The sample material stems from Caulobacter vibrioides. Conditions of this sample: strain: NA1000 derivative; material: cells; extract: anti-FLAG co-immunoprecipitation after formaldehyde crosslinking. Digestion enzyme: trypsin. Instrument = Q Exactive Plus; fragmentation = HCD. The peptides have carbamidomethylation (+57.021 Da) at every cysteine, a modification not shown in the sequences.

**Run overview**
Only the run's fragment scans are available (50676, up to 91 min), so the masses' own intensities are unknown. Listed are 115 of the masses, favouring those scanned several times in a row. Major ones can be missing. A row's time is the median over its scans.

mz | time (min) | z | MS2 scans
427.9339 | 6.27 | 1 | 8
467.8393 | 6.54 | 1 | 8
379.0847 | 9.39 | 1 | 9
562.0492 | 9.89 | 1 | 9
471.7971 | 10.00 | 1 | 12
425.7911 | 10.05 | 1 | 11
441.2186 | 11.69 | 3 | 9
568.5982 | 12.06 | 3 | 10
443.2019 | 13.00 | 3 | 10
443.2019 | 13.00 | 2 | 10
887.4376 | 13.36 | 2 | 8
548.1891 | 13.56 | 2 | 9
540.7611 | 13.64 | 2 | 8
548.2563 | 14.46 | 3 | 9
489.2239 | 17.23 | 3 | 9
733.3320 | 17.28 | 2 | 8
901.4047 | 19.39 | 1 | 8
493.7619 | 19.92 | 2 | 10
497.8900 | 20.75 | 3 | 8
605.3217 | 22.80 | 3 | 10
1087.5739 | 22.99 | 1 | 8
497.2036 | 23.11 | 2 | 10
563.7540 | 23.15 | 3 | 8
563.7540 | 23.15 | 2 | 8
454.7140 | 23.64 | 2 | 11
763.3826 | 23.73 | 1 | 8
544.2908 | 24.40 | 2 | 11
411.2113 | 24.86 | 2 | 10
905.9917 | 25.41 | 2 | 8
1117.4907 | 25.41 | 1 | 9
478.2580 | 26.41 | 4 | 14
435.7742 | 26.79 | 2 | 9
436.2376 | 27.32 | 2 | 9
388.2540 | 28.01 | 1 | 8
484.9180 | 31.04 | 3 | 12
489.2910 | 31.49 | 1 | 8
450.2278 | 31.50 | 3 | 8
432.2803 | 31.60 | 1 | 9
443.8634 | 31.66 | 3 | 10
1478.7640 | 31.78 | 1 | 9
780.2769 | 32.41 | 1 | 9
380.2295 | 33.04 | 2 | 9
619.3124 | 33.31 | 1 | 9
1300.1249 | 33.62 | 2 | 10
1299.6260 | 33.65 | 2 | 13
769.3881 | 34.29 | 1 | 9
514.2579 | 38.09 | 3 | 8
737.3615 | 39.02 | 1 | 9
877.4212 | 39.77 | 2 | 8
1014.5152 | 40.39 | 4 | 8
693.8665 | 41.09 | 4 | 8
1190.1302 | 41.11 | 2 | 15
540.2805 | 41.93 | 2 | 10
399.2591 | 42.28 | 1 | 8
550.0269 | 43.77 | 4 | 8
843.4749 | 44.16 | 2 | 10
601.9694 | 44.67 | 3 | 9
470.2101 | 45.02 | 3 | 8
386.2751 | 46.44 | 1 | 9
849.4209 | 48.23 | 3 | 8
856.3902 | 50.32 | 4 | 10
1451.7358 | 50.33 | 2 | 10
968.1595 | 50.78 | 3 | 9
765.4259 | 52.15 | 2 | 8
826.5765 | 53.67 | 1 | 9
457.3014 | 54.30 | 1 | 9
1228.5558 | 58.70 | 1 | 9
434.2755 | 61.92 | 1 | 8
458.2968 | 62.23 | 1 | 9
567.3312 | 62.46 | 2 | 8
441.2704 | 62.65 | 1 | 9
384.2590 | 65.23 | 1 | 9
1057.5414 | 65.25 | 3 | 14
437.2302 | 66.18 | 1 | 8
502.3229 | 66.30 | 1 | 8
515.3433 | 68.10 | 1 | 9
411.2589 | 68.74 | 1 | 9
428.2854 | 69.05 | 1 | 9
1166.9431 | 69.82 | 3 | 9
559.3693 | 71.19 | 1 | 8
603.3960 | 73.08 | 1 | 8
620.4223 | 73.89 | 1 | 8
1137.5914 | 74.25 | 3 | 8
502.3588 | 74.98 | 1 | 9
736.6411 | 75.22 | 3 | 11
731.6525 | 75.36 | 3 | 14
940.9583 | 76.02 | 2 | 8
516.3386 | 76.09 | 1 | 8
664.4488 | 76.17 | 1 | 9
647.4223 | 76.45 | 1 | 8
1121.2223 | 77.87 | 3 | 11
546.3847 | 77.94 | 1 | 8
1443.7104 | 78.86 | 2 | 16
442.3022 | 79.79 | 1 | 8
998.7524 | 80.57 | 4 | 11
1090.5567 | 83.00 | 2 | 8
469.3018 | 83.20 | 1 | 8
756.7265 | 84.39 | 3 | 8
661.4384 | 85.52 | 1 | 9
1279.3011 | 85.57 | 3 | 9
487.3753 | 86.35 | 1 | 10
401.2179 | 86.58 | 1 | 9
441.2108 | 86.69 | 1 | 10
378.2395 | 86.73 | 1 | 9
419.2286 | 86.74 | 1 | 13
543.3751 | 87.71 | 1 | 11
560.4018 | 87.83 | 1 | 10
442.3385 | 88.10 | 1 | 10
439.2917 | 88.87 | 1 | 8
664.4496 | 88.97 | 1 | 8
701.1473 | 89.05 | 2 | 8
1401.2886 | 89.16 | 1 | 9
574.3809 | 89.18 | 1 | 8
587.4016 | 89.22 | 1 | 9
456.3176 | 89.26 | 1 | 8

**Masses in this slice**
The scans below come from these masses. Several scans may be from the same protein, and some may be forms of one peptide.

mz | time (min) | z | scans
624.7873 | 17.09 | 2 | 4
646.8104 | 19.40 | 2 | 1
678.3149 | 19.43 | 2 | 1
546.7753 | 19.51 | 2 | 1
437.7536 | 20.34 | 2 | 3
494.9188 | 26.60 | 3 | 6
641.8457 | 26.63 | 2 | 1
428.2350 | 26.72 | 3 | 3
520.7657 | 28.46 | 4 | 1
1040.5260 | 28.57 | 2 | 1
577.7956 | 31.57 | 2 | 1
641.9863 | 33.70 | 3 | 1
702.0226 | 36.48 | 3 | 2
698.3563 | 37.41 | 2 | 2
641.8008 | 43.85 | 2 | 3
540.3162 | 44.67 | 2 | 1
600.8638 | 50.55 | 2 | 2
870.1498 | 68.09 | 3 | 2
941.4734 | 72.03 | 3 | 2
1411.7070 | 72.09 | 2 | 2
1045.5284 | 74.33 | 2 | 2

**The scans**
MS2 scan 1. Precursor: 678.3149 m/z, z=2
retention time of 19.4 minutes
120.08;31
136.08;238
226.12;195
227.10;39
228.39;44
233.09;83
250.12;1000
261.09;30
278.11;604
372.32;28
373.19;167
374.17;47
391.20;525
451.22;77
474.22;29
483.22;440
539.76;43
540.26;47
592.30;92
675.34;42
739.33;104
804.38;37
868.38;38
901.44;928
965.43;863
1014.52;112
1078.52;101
Assignments: 592.30 -> y(5), 739.33 -> y(6), 868.38 -> y(7), 965.43 -> y(8), 483.22 -> y(8)²⁺, 1078.52 -> y(9), 539.76 -> y(9)²⁺, 278.11 -> b(2), 391.20 -> b(3), 675.34 -> y(6)-CH4SO, 804.38 -> y(7)-CH4SO, 901.44 -> y(8)-CH4SO, 451.22 -> y(8)-CH4SO²⁺, 474.22 -> y(8)-H2O²⁺, 1014.52 -> y(9)-CH4SO, 261.09 -> b(2)-NH3, 373.19 -> b(3)-H2O, 374.17 -> b(3)-NH3, 250.12 -> a(2), 227.10 -> int(PE), 136.08 -> immonium Y, 540.26 -> y(9)²⁺ M+1
Best candidate: NYLPEM(ox)TTNTR
Assignment confidence: secure
From: Acylamino-acid-releasing enzyme (CCNA_03355, A0A0H3CC42)

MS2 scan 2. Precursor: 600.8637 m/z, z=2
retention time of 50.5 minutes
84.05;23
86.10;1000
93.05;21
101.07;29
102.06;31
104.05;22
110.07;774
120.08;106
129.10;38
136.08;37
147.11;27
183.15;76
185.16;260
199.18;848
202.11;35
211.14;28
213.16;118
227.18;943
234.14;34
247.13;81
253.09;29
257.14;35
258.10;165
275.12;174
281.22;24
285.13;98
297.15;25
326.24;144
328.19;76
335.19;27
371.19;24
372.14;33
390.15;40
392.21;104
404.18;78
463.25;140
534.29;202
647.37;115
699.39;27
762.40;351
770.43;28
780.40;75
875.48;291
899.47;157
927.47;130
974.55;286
Assignments: 147.11 -> y(1), 234.14 -> y(2), 335.19 -> y(3), 392.21 -> y(4), 463.25 -> y(5), 534.29 -> y(6), 647.37 -> y(7), 762.40 -> y(8), 875.48 -> y(9), 974.55 -> y(10), 227.18 -> b(2), 326.24 -> b(3), 129.10 -> y(1)-H2O, 199.18 -> a(2), 185.16 -> int(LV-CO), 213.16 -> int(LV), 328.19 -> int(VID), 371.19 -> int(DIAA), 86.10 -> immonium L/I
Best candidate: LLVIDIAAGTSK
Assignment confidence: secure
From: Acylamino-acid-releasing enzyme (CCNA_03355, A0A0H3CC42)

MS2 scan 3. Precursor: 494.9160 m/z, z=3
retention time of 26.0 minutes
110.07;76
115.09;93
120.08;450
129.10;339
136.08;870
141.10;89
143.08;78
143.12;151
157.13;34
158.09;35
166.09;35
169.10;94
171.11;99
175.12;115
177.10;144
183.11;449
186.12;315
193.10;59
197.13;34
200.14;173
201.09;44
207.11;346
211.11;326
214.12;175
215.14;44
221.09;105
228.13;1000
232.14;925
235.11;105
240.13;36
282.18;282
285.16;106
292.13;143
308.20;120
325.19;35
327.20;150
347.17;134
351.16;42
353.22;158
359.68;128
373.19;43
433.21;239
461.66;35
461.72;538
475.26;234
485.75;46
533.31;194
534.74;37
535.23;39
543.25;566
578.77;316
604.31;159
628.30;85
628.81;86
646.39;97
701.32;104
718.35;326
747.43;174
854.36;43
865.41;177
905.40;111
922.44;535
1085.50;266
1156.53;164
Assignments: 175.12 -> y(1), 232.14 -> y(2), 347.17 -> y(3), 475.26 -> y(4), 604.31 -> y(5), 718.35 -> y(6), 359.68 -> y(6)²⁺, 865.41 -> y(7), 433.21 -> y(7)²⁺, 922.44 -> y(8), 461.72 -> y(8)²⁺, 1085.50 -> y(9), 543.25 -> y(9)²⁺, 1156.53 -> y(10), 578.77 -> y(10)²⁺, 628.30 -> y(11)²⁺, 228.13 -> b(2), 327.20 -> b(3), 158.09 -> y(1)-NH3, 701.32 -> y(6)-NH3, 351.16 -> y(6)-NH3²⁺, 534.74 -> y(9)-NH3²⁺, 211.11 -> b(2)-NH3, 200.14 -> a(2), 143.12 -> int(VA-CO), 171.11 -> int(VA), 186.12 -> int(NV-CO), 193.10 -> int(YG-CO), 207.11 -> int(AY-CO), 214.12 -> int(NV), 221.09 -> int(YG), 235.11 -> int(AY), 285.16 -> int(NVA), 292.13 -> int(AYG), 120.08 -> immonium F, 136.08 -> immonium Y, 628.81 -> y(11)²⁺ M+1
Best candidate: LNVAYGFNEKDGR
Assignment confidence: secure
From: Acylamino-acid-releasing enzyme (CCNA_03355, A0A0H3CC42)

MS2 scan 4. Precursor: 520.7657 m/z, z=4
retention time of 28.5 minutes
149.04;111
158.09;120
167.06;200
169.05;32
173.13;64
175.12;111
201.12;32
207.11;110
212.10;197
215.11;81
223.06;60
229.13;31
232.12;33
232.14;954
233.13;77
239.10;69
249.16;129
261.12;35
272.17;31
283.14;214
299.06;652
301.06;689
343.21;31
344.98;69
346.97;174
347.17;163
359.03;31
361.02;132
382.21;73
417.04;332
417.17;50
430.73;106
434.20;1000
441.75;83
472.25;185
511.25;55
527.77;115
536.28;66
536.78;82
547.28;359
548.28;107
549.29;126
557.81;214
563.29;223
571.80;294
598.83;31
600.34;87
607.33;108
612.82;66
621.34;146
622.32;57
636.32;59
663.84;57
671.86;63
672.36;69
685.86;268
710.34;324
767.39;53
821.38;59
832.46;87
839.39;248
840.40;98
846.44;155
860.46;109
Assignments: 175.12 -> y(1), 232.14 -> y(2), 347.17 -> y(3), 434.20 -> y(4), 547.28 -> y(5), 710.34 -> y(6), 839.39 -> y(7), 343.21 -> b(3), 472.25 -> b(4), 600.34 -> b(5), 860.46 -> b(7), 430.73 -> b(7)²⁺, 536.28 -> b(9)²⁺, 571.80 -> b(10)²⁺, 621.34 -> b(11)²⁺, 685.86 -> b(12)²⁺, 767.39 -> b(13)²⁺, 158.09 -> y(1)-NH3, 215.11 -> y(2)-NH3, 417.17 -> y(4)-NH3, 821.38 -> y(7)-H2O, 527.77 -> b(9)-NH3²⁺, 563.29 -> b(10)-NH3²⁺, 612.82 -> b(11)-NH3²⁺, 832.46 -> a(7), 173.13 -> int(IS-CO), 201.12 -> int(IS), 212.10 -> int(PN), 233.13 -> int(PY-CO), 261.12 -> int(PY), 283.14 -> int(PNA), 382.21 -> int(PNAV), 511.25 -> int(PNAVE), 536.78 -> b(9)²⁺ M+1
Best candidate: RSVEKPYPNAVEYISDGR
Assignment confidence: secure
From: Acylamino-acid-releasing enzyme (CCNA_03355, A0A0H3CC42)

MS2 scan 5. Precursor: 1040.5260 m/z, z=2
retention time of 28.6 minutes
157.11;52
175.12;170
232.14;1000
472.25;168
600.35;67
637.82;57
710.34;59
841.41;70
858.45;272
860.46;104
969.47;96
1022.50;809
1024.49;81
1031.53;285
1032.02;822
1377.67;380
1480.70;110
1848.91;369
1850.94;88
Same neutral mass as scan 4, in a different charge state and at about the same time. Recurring here: scan 4's b(4), b(5), b(7), y(1), y(2) and y(6).
Assignments: 175.12 -> y(1), 232.14 -> y(2), 710.34 -> y(6), 1480.70 -> y(13), 472.25 -> b(4), 600.35 -> b(5), 860.46 -> b(7), 1848.91 -> b(16), 157.11 -> y(1)-H2O, 858.45 -> b(15)-H2O²⁺, 1031.53 -> precursor-H2O²⁺, 1032.02 -> precursor-NH3²⁺
Best candidate: RSVEKPYPNAVEYISDGR
Assignment confidence: probable
From: Acylamino-acid-releasing enzyme (CCNA_03355, A0A0H3CC42)

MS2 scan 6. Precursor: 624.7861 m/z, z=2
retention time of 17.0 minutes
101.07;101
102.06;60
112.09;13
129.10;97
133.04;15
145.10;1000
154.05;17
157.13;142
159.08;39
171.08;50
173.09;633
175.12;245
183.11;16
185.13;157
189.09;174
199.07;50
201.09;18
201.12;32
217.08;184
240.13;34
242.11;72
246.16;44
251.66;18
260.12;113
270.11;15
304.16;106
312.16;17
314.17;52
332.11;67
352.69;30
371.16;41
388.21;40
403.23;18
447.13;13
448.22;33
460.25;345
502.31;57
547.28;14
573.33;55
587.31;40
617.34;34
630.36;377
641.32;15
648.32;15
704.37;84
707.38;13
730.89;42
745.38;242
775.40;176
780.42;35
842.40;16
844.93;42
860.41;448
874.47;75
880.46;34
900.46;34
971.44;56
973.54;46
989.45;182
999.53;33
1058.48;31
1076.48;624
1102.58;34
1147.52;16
Assignments: 175.12 -> y(1), 304.16 -> y(2), 403.23 -> y(3), 460.25 -> y(4), 573.33 -> y(5), 630.36 -> y(6), 745.38 -> y(7), 860.41 -> y(8), 989.45 -> y(9), 1076.48 -> y(10), 1147.52 -> y(11), 173.09 -> b(2), 260.12 -> b(3), 842.40 -> y(8)-H2O, 971.44 -> y(9)-H2O, 1058.48 -> y(10)-H2O, 242.11 -> b(3)-H2O, 371.16 -> b(4)-H2O, 145.10 -> a(2), 159.08 -> int(AS), 189.09 -> int(SE-CO), 199.07 -> int(SE-H2O), 217.08 -> int(SE), 332.11 -> int(SED), 447.13 -> int(SEDD), 102.06 -> immonium E, 112.09 -> immonium R-NH3
Best candidate: TASEDDGLGVER
Assignment confidence: secure
From: Acylamino-acid-releasing enzyme (CCNA_03355, A0A0H3CC42)
Apparently also in the isolation window: LAEVTEKEVVASDAQKR, 3+, precursor 625.01. Ions: 185.13 -> b(2), 314.17 -> b(3), 502.31 -> y(4), 617.34 -> y(5), 704.37 -> y(6), 775.40 -> y(7), 874.47 -> y(8), 900.46 -> b(8), 973.54 -> y(9), 999.53 -> b(9)

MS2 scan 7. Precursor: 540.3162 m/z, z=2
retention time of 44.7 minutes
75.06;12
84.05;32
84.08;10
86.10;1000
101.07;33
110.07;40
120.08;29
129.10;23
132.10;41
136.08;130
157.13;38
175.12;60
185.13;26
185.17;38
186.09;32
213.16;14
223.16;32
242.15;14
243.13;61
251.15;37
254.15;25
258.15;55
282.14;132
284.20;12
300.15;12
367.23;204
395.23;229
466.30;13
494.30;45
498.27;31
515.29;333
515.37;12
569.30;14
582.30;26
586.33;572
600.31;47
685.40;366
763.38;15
Assignments: 175.12 -> y(1), 515.29 -> y(5), 258.15 -> y(5)²⁺, 586.33 -> y(6), 685.40 -> y(7), 282.14 -> b(3), 395.23 -> b(4), 494.30 -> b(5), 498.27 -> y(5)-NH3, 569.30 -> y(6)-NH3, 84.05 -> a(1), 254.15 -> a(3), 367.23 -> a(4), 466.30 -> a(5), 157.13 -> int(AL-CO), 185.13 -> int(AL), 185.17 -> int(LV-CO), 213.16 -> int(LV), 284.20 -> int(VAL), 86.10 -> immonium L/I, 101.07 -> immonium Q
Best candidate: (pyro)-QVALVAPSGVR
Assignment confidence: secure
From: Acylamino-acid-releasing enzyme (CCNA_03355, A0A0H3CC42)

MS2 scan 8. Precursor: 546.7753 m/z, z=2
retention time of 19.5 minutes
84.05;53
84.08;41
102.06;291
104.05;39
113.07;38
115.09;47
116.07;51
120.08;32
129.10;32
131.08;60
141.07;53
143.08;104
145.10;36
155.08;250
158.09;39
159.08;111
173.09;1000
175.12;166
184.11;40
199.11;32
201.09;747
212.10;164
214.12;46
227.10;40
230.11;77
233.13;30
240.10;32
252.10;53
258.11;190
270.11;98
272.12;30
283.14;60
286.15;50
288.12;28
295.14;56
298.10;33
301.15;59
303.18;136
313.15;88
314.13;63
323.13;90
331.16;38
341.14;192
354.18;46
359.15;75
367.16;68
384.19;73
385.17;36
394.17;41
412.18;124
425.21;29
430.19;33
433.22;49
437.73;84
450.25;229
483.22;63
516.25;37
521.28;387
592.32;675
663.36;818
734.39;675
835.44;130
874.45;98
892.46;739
Assignments: 175.12 -> y(1), 303.18 -> y(3), 450.25 -> y(4), 521.28 -> y(5), 592.32 -> y(6), 663.36 -> y(7), 734.39 -> y(8), 835.44 -> y(9), 892.46 -> y(10), 201.09 -> b(2), 258.11 -> b(3), 359.15 -> b(4), 430.19 -> b(5), 158.09 -> y(1)-NH3, 286.15 -> y(3)-NH3, 433.22 -> y(4)-NH3, 874.45 -> y(10)-H2O, 437.73 -> y(10)-H2O²⁺, 240.10 -> b(3)-H2O, 341.14 -> b(4)-H2O, 412.18 -> b(5)-H2O, 483.22 -> b(6)-H2O, 173.09 -> a(2), 230.11 -> a(3), 331.16 -> a(4), 115.09 -> int(AA-CO), 131.08 -> int(GT-CO), 141.07 -> int(GT-H2O), 143.08 -> int(AA), 159.08 -> int(GT), 214.12 -> int(AAA), 270.11 -> int(EGT-H2O), 288.12 -> int(EGT), 301.15 -> int(GTAA), 84.05 -> immonium E-H2O, 102.06 -> immonium E, 120.08 -> immonium F
Best candidate: AEGTAAAAFGAR
Assignment confidence: secure
From: Acylamino-acid-releasing enzyme (CCNA_03355, A0A0H3CC42)

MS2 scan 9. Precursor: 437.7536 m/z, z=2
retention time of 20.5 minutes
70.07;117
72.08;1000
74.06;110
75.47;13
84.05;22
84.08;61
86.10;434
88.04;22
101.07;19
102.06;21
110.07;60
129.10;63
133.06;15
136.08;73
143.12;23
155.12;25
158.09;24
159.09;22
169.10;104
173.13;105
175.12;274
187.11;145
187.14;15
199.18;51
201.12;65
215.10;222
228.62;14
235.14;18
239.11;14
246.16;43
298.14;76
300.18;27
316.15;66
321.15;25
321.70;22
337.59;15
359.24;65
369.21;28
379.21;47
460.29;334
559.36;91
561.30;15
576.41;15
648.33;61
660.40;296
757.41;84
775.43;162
Assignments: 175.12 -> y(1), 246.16 -> y(2), 359.24 -> y(3), 460.29 -> y(4), 559.36 -> y(5), 660.40 -> y(6), 775.43 -> y(7), 215.10 -> b(2), 316.15 -> b(3), 158.09 -> y(1)-NH3, 321.70 -> y(6)-H2O²⁺, 757.41 -> y(7)-H2O, 379.21 -> y(7)-H2O²⁺, 298.14 -> b(3)-H2O, 187.11 -> a(2), 173.13 -> int(TV-CO), 201.12 -> int(TV), 72.08 -> immonium V, 74.06 -> immonium T, 86.10 -> immonium L/I, 88.04 -> immonium D
Best candidate: VDTVTLAR
Assignment confidence: secure
From: Acylamino-acid-releasing enzyme (CCNA_03355, A0A0H3CC42)

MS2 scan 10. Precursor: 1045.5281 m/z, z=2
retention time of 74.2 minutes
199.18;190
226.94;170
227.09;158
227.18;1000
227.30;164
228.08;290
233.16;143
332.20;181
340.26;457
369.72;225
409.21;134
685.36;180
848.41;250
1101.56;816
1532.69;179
Assignments: 409.21 -> y(3), 685.36 -> y(5), 848.41 -> y(6), 1101.56 -> y(9), 1532.69 -> y(14), 227.18 -> b(2), 340.26 -> b(3), 199.18 -> a(2), 332.20 -> int(LFA)
Best candidate: LLLFAGGDSDPGVYYIFDK
Assignment confidence: probable
From: Acylamino-acid-releasing enzyme (CCNA_03355, A0A0H3CC42)

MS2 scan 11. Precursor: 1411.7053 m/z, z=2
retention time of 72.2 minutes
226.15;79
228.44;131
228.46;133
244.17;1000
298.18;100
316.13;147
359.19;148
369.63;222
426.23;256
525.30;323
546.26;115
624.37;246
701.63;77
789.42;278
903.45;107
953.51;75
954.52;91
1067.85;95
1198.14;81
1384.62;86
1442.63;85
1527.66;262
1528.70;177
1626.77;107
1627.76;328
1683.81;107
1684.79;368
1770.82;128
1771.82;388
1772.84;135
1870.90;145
Assignments: 244.17 -> y(2), 359.19 -> y(3), 789.42 -> y(7), 903.45 -> y(8), 1626.77 -> y(15), 1683.81 -> y(16), 1770.82 -> y(17), 316.13 -> b(2), 953.51 -> b(8), 226.15 -> y(2)-H2O, 298.18 -> int(PLS), 426.23 -> int(PLSQ), 525.30 -> int(PLSQV), 546.26 -> int(PYAVD), 624.37 -> int(PLSQVV)
Best candidate: EWLPLSQVVSGPTGYTGFNPYAVDPK
Assignment confidence: probable
From: Acylamino-acid-releasing enzyme (CCNA_03355, A0A0H3CC42)

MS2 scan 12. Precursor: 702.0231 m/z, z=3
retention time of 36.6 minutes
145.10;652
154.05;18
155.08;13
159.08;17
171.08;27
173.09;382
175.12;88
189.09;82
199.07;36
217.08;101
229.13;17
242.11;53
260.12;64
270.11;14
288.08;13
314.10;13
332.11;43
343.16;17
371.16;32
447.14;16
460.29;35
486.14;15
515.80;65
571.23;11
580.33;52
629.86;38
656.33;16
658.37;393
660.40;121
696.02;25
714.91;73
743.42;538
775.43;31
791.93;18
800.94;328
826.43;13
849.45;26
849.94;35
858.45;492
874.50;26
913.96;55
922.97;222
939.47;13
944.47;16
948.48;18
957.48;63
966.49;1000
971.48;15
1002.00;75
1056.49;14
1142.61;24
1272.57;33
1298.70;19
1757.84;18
Against scan 6, this peptide measures about 855.49 Da heavier. Recurring here: scan 6's b(2), b(3) and y(1).
Assignments: 175.12 -> y(1), 460.29 -> y(4), 660.40 -> y(6), 775.43 -> y(7), 874.50 -> y(8), 515.80 -> y(9)²⁺, 580.33 -> y(10)²⁺, 629.86 -> y(11)²⁺, 658.37 -> y(12)²⁺, 714.91 -> y(13)²⁺, 743.42 -> y(14)²⁺, 800.94 -> y(15)²⁺, 858.45 -> y(16)²⁺, 922.97 -> y(17)²⁺, 966.49 -> y(18)²⁺, 1002.00 -> y(19)²⁺, 173.09 -> b(2), 260.12 -> b(3), 229.13 -> y(2)-NH3, 1142.61 -> y(10)-NH3, 1298.70 -> y(12)-NH3, 791.93 -> y(15)-H2O²⁺, 849.45 -> y(16)-H2O²⁺, 849.94 -> y(16)-NH3²⁺, 913.96 -> y(17)-H2O²⁺, 957.48 -> y(18)-H2O²⁺, 155.08 -> b(2)-H2O, 242.11 -> b(3)-H2O, 371.16 -> b(4)-H2O, 145.10 -> a(2), 696.02 -> precursor-H2O³⁺, 159.08 -> int(AS), 189.09 -> int(SE-CO), 199.07 -> int(SE-H2O), 217.08 -> int(SE), 288.08 -> int(DDG), 314.10 -> int(SED-H2O), 332.11 -> int(SED), 343.16 -> int(DGLG), 447.14 -> int(SEDD)
Best candidate: TASEDDGLGVERVDTVTLAR
Assignment confidence: secure
From: Acylamino-acid-releasing enzyme (CCNA_03355, A0A0H3CC42)

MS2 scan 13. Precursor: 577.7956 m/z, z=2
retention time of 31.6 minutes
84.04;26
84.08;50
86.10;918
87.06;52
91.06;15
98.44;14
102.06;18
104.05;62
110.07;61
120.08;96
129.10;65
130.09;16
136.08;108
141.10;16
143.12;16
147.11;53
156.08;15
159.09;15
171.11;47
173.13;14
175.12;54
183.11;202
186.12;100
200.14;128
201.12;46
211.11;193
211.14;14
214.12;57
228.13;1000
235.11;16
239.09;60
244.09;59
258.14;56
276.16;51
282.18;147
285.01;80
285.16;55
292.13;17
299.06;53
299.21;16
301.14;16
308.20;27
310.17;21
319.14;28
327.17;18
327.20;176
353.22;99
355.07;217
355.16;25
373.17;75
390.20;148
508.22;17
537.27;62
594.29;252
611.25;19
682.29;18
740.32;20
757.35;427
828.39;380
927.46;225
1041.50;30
Against scan 3, the neutral mass is about 328.15 Da lighter. The peaks in common include that scan's b(2) and b(3). Shifted by that mass: that scan's y(4) to 147.11 (y(1) here), y(5) to 276.16 (y(2) here), y(6) to 390.20 (y(3) here), y(7) to 537.27 (y(4) here), y(8) to 594.29 (y(5) here).
Assignments: 147.11 -> y(1), 276.16 -> y(2), 390.20 -> y(3), 537.27 -> y(4), 594.29 -> y(5), 757.35 -> y(6), 828.39 -> y(7), 927.46 -> y(8), 1041.50 -> y(9), 228.13 -> b(2), 327.20 -> b(3), 129.10 -> y(1)-H2O, 130.09 -> y(1)-NH3, 258.14 -> y(2)-H2O, 373.17 -> y(3)-NH3, 740.32 -> y(6)-NH3, 211.11 -> b(2)-NH3, 310.17 -> b(3)-NH3, 200.14 -> a(2), 299.21 -> a(3), 143.12 -> int(VA-CO), 171.11 -> int(VA), 186.12 -> int(NV-CO), 214.12 -> int(NV), 235.11 -> int(AY), 244.09 -> int(NE), 285.16 -> int(NVA), 292.13 -> int(AYG), 319.14 -> int(GFN), 84.04 -> immonium E-H2O, 84.08 -> immonium K-NH3, 86.10 -> immonium L/I, 87.06 -> immonium N, 102.06 -> immonium E, 120.08 -> immonium F, 136.08 -> immonium Y
Best candidate: LNVAYGFNEK
Assignment confidence: secure
From: Acylamino-acid-releasing enzyme (CCNA_03355, A0A0H3CC42)

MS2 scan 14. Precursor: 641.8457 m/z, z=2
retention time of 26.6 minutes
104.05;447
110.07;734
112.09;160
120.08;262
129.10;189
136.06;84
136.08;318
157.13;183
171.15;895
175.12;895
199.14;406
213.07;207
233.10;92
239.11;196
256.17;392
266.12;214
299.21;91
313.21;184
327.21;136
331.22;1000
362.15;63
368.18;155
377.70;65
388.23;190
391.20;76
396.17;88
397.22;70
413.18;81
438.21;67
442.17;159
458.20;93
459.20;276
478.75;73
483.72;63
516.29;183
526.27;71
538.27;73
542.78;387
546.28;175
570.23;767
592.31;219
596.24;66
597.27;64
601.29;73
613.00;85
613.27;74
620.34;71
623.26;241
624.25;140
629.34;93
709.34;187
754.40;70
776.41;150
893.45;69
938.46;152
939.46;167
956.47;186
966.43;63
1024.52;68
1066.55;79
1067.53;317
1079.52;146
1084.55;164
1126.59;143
Assignments: 175.12 -> y(1), 331.22 -> y(2), 397.22 -> y(6)²⁺, 478.75 -> y(7)²⁺, 1084.55 -> y(9), 542.78 -> y(9)²⁺, 592.31 -> y(10)²⁺, 199.14 -> b(2), 256.17 -> b(3), 327.21 -> b(4), 313.21 -> y(2)-H2O, 629.34 -> y(5)-NH3, 776.41 -> y(6)-NH3, 939.46 -> y(7)-NH3, 1066.55 -> y(9)-H2O, 1067.53 -> y(9)-NH3, 546.28 -> b(10)-NH3²⁺, 171.15 -> a(2), 299.21 -> a(4), 391.20 -> int(VGAY), 112.09 -> immonium R-NH3, 120.08 -> immonium F, 136.08 -> immonium Y
Best candidate: VVGAYFVTDRR
Assignment confidence: probable
From: Acylamino-acid-releasing enzyme (CCNA_03355, A0A0H3CC42)

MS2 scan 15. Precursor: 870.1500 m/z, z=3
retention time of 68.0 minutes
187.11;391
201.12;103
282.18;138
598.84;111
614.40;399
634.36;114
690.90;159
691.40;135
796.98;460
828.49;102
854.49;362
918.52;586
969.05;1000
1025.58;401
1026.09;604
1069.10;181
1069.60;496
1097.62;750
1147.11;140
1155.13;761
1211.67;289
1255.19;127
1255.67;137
Assignments: 614.40 -> y(6), 828.49 -> y(8), 598.84 -> y(11)²⁺, 634.36 -> y(12)²⁺, 690.90 -> y(13)²⁺, 796.98 -> y(15)²⁺, 854.49 -> y(16)²⁺, 918.52 -> y(17)²⁺, 969.05 -> y(18)²⁺, 1025.58 -> y(19)²⁺, 1069.10 -> y(20)²⁺, 1097.62 -> y(21)²⁺, 1155.13 -> y(22)²⁺, 1211.67 -> y(23)²⁺, 1255.19 -> y(24)²⁺, 187.11 -> b(2), 282.18 -> b(3)-H2O, 201.12 -> int(SL)
Best candidate: VSLDGSLTQDLVLARPDVDVAGLVR
Assignment confidence: secure
From: Acylamino-acid-releasing enzyme (CCNA_03355, A0A0H3CC42)

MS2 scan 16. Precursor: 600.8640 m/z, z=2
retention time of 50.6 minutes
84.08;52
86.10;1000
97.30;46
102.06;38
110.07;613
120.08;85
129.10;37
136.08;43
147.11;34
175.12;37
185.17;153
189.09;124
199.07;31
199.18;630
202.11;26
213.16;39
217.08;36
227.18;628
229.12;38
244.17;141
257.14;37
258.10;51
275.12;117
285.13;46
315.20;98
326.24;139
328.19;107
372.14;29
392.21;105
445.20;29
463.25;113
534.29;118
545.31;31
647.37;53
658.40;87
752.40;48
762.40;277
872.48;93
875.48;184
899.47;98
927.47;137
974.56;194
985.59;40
The same precursor as scan 2 and at about the same time. Recurring here: scan 2's y(1), y(4), y(5), y(6), y(7), y(8), y(9) and y(10).
Assignments: 147.11 -> y(1), 392.21 -> y(4), 463.25 -> y(5), 534.29 -> y(6), 647.37 -> y(7), 762.40 -> y(8), 875.48 -> y(9), 974.56 -> y(10), 227.18 -> b(2), 326.24 -> b(3), 129.10 -> y(1)-H2O, 199.18 -> a(2), 185.17 -> int(LV-CO), 189.09 -> int(TS), 213.16 -> int(LV), 229.12 -> int(ID), 328.19 -> int(VID), 84.08 -> immonium K-NH3, 86.10 -> immonium L/I
Best candidate: LLVIDIAAGTSK
Assignment confidence: secure
From: Acylamino-acid-releasing enzyme (CCNA_03355, A0A0H3CC42)
Apparently also in the isolation window: DTIDVLMVAPK, 2+, precursor 601.33. Ions: 217.08 -> b(2), 244.17 -> y(2), 315.20 -> y(3), 445.20 -> b(4), 545.31 -> y(5), 658.40 -> y(6), 872.48 -> y(8)

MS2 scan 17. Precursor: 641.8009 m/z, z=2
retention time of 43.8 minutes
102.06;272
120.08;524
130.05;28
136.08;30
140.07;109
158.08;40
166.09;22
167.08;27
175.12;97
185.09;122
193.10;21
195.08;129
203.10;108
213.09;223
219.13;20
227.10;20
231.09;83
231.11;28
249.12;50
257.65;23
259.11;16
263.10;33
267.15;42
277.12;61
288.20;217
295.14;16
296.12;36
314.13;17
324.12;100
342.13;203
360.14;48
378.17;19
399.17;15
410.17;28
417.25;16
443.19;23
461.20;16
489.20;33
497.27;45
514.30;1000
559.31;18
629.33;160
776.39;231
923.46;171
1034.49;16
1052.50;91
Assignments: 175.12 -> y(1), 288.20 -> y(2), 417.25 -> y(3), 514.30 -> y(4), 629.33 -> y(5), 776.39 -> y(6), 923.46 -> y(7), 1052.50 -> y(8), 231.09 -> b(2), 360.14 -> b(3), 497.27 -> y(4)-NH3, 1034.49 -> y(8)-H2O, 213.09 -> b(2)-H2O, 342.13 -> b(3)-H2O, 489.20 -> b(4)-H2O, 102.06 -> a(1), 203.10 -> a(2), 227.10 -> int(PE), 249.12 -> int(EF-CO), 259.11 -> int(EF-H2O), 263.10 -> int(FD), 267.15 -> int(FF-CO), 277.12 -> int(EF), 295.14 -> int(FF), 378.17 -> int(TEF), 410.17 -> int(FFD), 120.08 -> immonium F
Best candidate: ETEFFDPELR
Assignment confidence: secure
From: Acylamino-acid-releasing enzyme (CCNA_03355, A0A0H3CC42)

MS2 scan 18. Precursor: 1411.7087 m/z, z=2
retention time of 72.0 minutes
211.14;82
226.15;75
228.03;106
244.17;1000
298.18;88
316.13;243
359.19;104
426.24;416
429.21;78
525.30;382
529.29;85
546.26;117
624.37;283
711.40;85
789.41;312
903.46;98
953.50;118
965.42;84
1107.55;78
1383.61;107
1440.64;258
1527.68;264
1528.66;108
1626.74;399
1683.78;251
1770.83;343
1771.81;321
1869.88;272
The same precursor as scan 11 and at about the same time. Recurring here: that scan's b(2), b(8), y(2), y(3), y(7), y(8), y(16) and y(17).
Assignments: 244.17 -> y(2), 359.19 -> y(3), 529.29 -> y(5), 789.41 -> y(7), 903.46 -> y(8), 1107.55 -> y(10), 1683.78 -> y(16), 1770.83 -> y(17), 1869.88 -> y(18), 316.13 -> b(2), 429.21 -> b(3), 953.50 -> b(8), 226.15 -> y(2)-H2O, 211.14 -> int(LP), 298.18 -> int(PLS), 426.24 -> int(PLSQ), 525.30 -> int(PLSQV), 546.26 -> int(PYAVD), 624.37 -> int(PLSQVV)
Best candidate: EWLPLSQVVSGPTGYTGFNPYAVDPK
Assignment confidence: probable
From: Acylamino-acid-releasing enzyme (CCNA_03355, A0A0H3CC42)

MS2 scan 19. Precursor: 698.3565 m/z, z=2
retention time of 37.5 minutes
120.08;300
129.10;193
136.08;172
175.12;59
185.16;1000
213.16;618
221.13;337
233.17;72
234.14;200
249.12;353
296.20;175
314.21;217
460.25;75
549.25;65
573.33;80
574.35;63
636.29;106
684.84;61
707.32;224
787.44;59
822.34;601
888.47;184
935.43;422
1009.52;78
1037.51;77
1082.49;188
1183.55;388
Assignments: 234.14 -> y(2), 549.25 -> y(5), 636.29 -> y(6), 707.32 -> y(7), 822.34 -> y(8), 935.43 -> y(9), 1082.49 -> y(10), 1183.55 -> y(11), 213.16 -> b(2), 314.21 -> b(3), 129.10 -> y(1)-H2O, 296.20 -> b(3)-H2O, 185.16 -> a(2), 221.13 -> int(TF-CO), 249.12 -> int(TF), 120.08 -> immonium F
Best candidate: IVTFIDASADESK
Assignment confidence: secure
From: Acylamino-acid-releasing enzyme (CCNA_03355, A0A0H3CC42)

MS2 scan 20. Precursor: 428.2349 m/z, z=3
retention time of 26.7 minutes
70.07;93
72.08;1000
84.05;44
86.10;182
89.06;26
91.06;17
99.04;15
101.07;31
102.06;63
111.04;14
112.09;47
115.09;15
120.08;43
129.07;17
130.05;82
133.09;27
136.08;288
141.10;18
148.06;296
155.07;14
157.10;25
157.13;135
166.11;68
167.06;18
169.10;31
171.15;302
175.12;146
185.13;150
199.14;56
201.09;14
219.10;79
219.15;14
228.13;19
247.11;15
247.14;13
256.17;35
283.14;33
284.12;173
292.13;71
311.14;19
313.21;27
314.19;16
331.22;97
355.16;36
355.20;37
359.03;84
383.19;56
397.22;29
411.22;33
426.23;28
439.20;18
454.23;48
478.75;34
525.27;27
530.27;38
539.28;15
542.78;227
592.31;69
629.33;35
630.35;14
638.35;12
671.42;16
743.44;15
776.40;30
The same neutral mass as scan 14, in a different charge state and at about the same time. Shared peaks include scan 14's b(2), b(3), y(1), y(2), y(6)²⁺, y(7)²⁺, y(9)²⁺ and y(10)²⁺.
Assignments: 175.12 -> y(1), 331.22 -> y(2), 166.11 -> y(2)²⁺, 397.22 -> y(6)²⁺, 478.75 -> y(7)²⁺, 542.78 -> y(9)²⁺, 592.31 -> y(10)²⁺, 199.14 -> b(2), 256.17 -> b(3), 313.21 -> y(2)-H2O, 314.19 -> y(2)-NH3, 530.27 -> y(4)-NH3, 629.33 -> y(5)-NH3, 776.40 -> y(6)-NH3, 171.15 -> a(2), 101.07 -> int(GA-CO), 129.07 -> int(GA), 157.10 -> int(VG), 219.15 -> int(FV-CO), 228.13 -> int(VGA), 247.14 -> int(FV), 283.14 -> int(YF-CO), 292.13 -> int(GAY), 311.14 -> int(YF), 439.20 -> int(GAYF), 72.08 -> immonium V, 112.09 -> immonium R-NH3, 120.08 -> immonium F, 136.08 -> immonium Y
Best candidate: VVGAYFVTDRR
Assignment confidence: secure
From: Acylamino-acid-releasing enzyme (CCNA_03355, A0A0H3CC42)

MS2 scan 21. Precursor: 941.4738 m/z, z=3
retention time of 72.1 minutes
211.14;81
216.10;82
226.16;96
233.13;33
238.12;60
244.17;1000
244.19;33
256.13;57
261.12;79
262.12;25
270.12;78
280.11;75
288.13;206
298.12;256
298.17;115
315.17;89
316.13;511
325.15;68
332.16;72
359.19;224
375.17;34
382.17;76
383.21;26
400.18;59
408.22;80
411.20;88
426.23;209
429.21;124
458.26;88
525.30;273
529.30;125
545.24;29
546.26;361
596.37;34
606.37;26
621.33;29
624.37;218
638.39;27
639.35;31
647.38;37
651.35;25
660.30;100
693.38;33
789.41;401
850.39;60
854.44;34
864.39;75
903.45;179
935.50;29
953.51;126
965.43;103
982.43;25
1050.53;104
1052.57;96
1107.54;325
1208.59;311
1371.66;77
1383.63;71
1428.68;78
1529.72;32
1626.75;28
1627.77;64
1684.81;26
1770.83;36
The same neutral mass as scan 18, at another charge and at about the same time. The peaks in common include scan 18's b(8), y(2), y(3), y(5), y(7), y(8), y(10) and y(17).
Assignments: 244.17 -> y(2), 359.19 -> y(3), 458.26 -> y(4), 529.30 -> y(5), 789.41 -> y(7), 903.45 -> y(8), 1050.53 -> y(9), 1107.54 -> y(10), 1208.59 -> y(11), 1371.66 -> y(12), 1428.68 -> y(13), 1529.72 -> y(14), 1770.83 -> y(17), 316.13 -> b(2), 429.21 -> b(3), 639.35 -> b(5), 854.44 -> b(7), 953.51 -> b(8), 1052.57 -> b(9), 226.16 -> y(2)-H2O, 298.12 -> b(2)-H2O, 411.20 -> b(3)-H2O, 621.33 -> b(5)-H2O, 935.50 -> b(8)-H2O, 288.13 -> a(2), 211.14 -> int(LP), 216.10 -> int(SQ), 233.13 -> int(PY-CO), 238.12 -> int(GPT-H2O), 256.13 -> int(GPT), 261.12 -> int(PY), 262.12 -> int(FN), 298.17 -> int(PLS), 315.17 -> int(SQV), 332.16 -> int(PYA), 375.17 -> int(NPY), 426.23 -> int(PLSQ), 525.30 -> int(PLSQV), 546.26 -> int(PYAVD), 624.37 -> int(PLSQVV)
Best candidate: EWLPLSQVVSGPTGYTGFNPYAVDPK
Assignment confidence: secure
From: Acylamino-acid-releasing enzyme (CCNA_03355, A0A0H3CC42)

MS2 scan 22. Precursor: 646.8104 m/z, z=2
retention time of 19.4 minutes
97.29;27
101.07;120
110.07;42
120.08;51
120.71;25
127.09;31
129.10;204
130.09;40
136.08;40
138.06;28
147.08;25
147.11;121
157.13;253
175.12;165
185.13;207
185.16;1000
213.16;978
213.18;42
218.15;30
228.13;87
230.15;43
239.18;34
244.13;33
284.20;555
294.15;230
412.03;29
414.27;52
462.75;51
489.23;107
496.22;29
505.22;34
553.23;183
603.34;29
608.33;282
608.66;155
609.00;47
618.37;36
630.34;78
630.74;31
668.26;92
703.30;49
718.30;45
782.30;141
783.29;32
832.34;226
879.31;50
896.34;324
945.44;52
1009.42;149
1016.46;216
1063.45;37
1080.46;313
Assignments: 147.11 -> y(1), 294.15 -> y(2), 553.23 -> y(5), 668.26 -> y(6), 782.30 -> y(7), 896.34 -> y(8), 1009.42 -> y(9), 505.22 -> y(9)²⁺, 1080.46 -> y(10), 213.16 -> b(2), 284.20 -> b(3), 129.10 -> y(1)-H2O, 130.09 -> y(1)-NH3, 230.15 -> y(2)-CH4SO, 489.23 -> y(5)-CH4SO, 718.30 -> y(7)-CH4SO, 832.34 -> y(8)-CH4SO, 879.31 -> y(8)-NH3, 1016.46 -> y(10)-CH4SO, 1063.45 -> y(10)-NH3, 608.33 -> b(6)-NH3, 185.16 -> a(2), 157.13 -> int(LA-CO), 185.13 -> int(LA), 228.13 -> int(LN)
Best candidate: VLALNNDGSDM(ox)K
Assignment confidence: secure
From: Acylamino-acid-releasing enzyme (CCNA_03355, A0A0H3CC42)

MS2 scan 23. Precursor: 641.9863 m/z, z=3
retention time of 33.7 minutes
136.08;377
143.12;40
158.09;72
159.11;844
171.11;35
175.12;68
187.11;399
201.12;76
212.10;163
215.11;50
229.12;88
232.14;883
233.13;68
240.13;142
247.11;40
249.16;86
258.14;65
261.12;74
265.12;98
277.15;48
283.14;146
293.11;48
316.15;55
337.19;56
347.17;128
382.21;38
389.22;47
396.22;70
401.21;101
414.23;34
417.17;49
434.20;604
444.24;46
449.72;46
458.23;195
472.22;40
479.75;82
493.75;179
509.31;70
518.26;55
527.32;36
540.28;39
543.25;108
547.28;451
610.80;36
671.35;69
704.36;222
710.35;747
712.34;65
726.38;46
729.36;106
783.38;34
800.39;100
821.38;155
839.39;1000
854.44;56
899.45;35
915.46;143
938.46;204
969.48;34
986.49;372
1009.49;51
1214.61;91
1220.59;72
Compared with scan 4, this peptide measures about 156.10 Da lighter. Shared peaks include scan 4's y(1), y(2), y(3), y(4), y(5), y(6) and y(7). Moved by the same mass, divided by the ion's charge: scan 4's b(3) to 187.11 (b(2) here), b(4) to 316.15 (b(3) here), b(5) to 444.24 (b(4) here), b(7) to 704.36 (b(6) here), b(9)²⁺ to 458.23 (b(8)²⁺ here).
Assignments: 175.12 -> y(1), 232.14 -> y(2), 347.17 -> y(3), 434.20 -> y(4), 547.28 -> y(5), 710.35 -> y(6), 839.39 -> y(7), 938.46 -> y(8), 1009.49 -> y(9), 1220.59 -> y(11), 610.80 -> y(11)²⁺, 187.11 -> b(2), 316.15 -> b(3), 444.24 -> b(4), 704.36 -> b(6), 401.21 -> b(7)²⁺, 915.46 -> b(8), 458.23 -> b(8)²⁺, 986.49 -> b(9), 493.75 -> b(9)²⁺, 1214.61 -> b(11), 158.09 -> y(1)-NH3, 215.11 -> y(2)-NH3, 417.17 -> y(4)-NH3, 821.38 -> y(7)-H2O, 449.72 -> b(8)-NH3²⁺, 159.11 -> a(2), 143.12 -> int(AV-CO), 171.11 -> int(AV), 201.12 -> int(IS), 212.10 -> int(PN), 229.12 -> int(VE), 233.13 -> int(PY-CO), 240.13 -> int(EK-H2O), 249.16 -> int(YI-CO), 258.14 -> int(EK), 261.12 -> int(PY), 265.12 -> int(EY-CO), 277.15 -> int(YI), 283.14 -> int(PNA), 293.11 -> int(EY), 382.21 -> int(PNAV), 389.22 -> int(KPY), 472.22 -> int(PYPN), 518.26 -> int(EKPY), 543.25 -> int(PYPNA), 136.08 -> immonium Y
Best candidate: SVEKPYPNAVEYISDGR
Assignment confidence: secure
From: Acylamino-acid-releasing enzyme (CCNA_03355, A0A0H3CC42)

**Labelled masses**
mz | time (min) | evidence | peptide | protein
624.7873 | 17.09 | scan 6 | TASEDDGLGVER | Acylamino-acid-releasing enzyme (A0A0H3CC42)
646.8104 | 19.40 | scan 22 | VLALNNDGSDM(ox)K | Acylamino-acid-releasing enzyme (A0A0H3CC42)
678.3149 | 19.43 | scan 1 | NYLPEM(ox)TTNTR | Acylamino-acid-releasing enzyme (A0A0H3CC42)
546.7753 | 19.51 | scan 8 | AEGTAAAAFGAR | Acylamino-acid-releasing enzyme (A0A0H3CC42)
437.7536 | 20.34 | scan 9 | VDTVTLAR | Acylamino-acid-releasing enzyme (A0A0H3CC42)
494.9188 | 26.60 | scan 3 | LNVAYGFNEKDGR | Acylamino-acid-releasing enzyme (A0A0H3CC42)
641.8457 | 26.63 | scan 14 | VVGAYFVTDRR | Acylamino-acid-releasing enzyme (A0A0H3CC42)
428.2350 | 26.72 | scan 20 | VVGAYFVTDRR | Acylamino-acid-releasing enzyme (A0A0H3CC42)
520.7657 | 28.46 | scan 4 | RSVEKPYPNAVEYISDGR | Acylamino-acid-releasing enzyme (A0A0H3CC42)
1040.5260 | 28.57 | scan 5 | RSVEKPYPNAVEYISDGR | Acylamino-acid-releasing enzyme (A0A0H3CC42)
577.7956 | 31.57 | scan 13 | LNVAYGFNEK | Acylamino-acid-releasing enzyme (A0A0H3CC42)
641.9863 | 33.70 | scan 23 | SVEKPYPNAVEYISDGR | Acylamino-acid-releasing enzyme (A0A0H3CC42)
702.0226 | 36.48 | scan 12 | TASEDDGLGVERVDTVTLAR | Acylamino-acid-releasing enzyme (A0A0H3CC42)
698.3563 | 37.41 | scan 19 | IVTFIDASADESK | Acylamino-acid-releasing enzyme (A0A0H3CC42)
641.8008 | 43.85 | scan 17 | ETEFFDPELR | Acylamino-acid-releasing enzyme (A0A0H3CC42)
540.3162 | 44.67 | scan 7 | (pyro)-QVALVAPSGVR | Acylamino-acid-releasing enzyme (A0A0H3CC42)
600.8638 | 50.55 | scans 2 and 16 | LLVIDIAAGTSK | Acylamino-acid-releasing enzyme (A0A0H3CC42)
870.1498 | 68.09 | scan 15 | VSLDGSLTQDLVLARPDVDVAGLVR | Acylamino-acid-releasing enzyme (A0A0H3CC42)
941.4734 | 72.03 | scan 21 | EWLPLSQVVSGPTGYTGFNPYAVDPK | Acylamino-acid-releasing enzyme (A0A0H3CC42)
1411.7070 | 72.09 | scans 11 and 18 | EWLPLSQVVSGPTGYTGFNPYAVDPK | Acylamino-acid-releasing enzyme (A0A0H3CC42)
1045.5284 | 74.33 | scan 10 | LLLFAGGDSDPGVYYIFDK | Acylamino-acid-releasing enzyme (A0A0H3CC42)

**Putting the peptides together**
- Scans 1, 2, 3, 4, 5, 6, 7, 8, 9, 10, 11, 12, 13, 14, 15, 16, 17, 18, 19, 20, 21, 22 and 23: 18 peptides of Acylamino-acid-releasing enzyme (CCNA_03355, A0A0H3CC42). These scans cover residues 25-36, 50-60, 64-75, 118-129, 166-214, 247-285, 291-315, 322-342 and 356-387 of its 661 residues.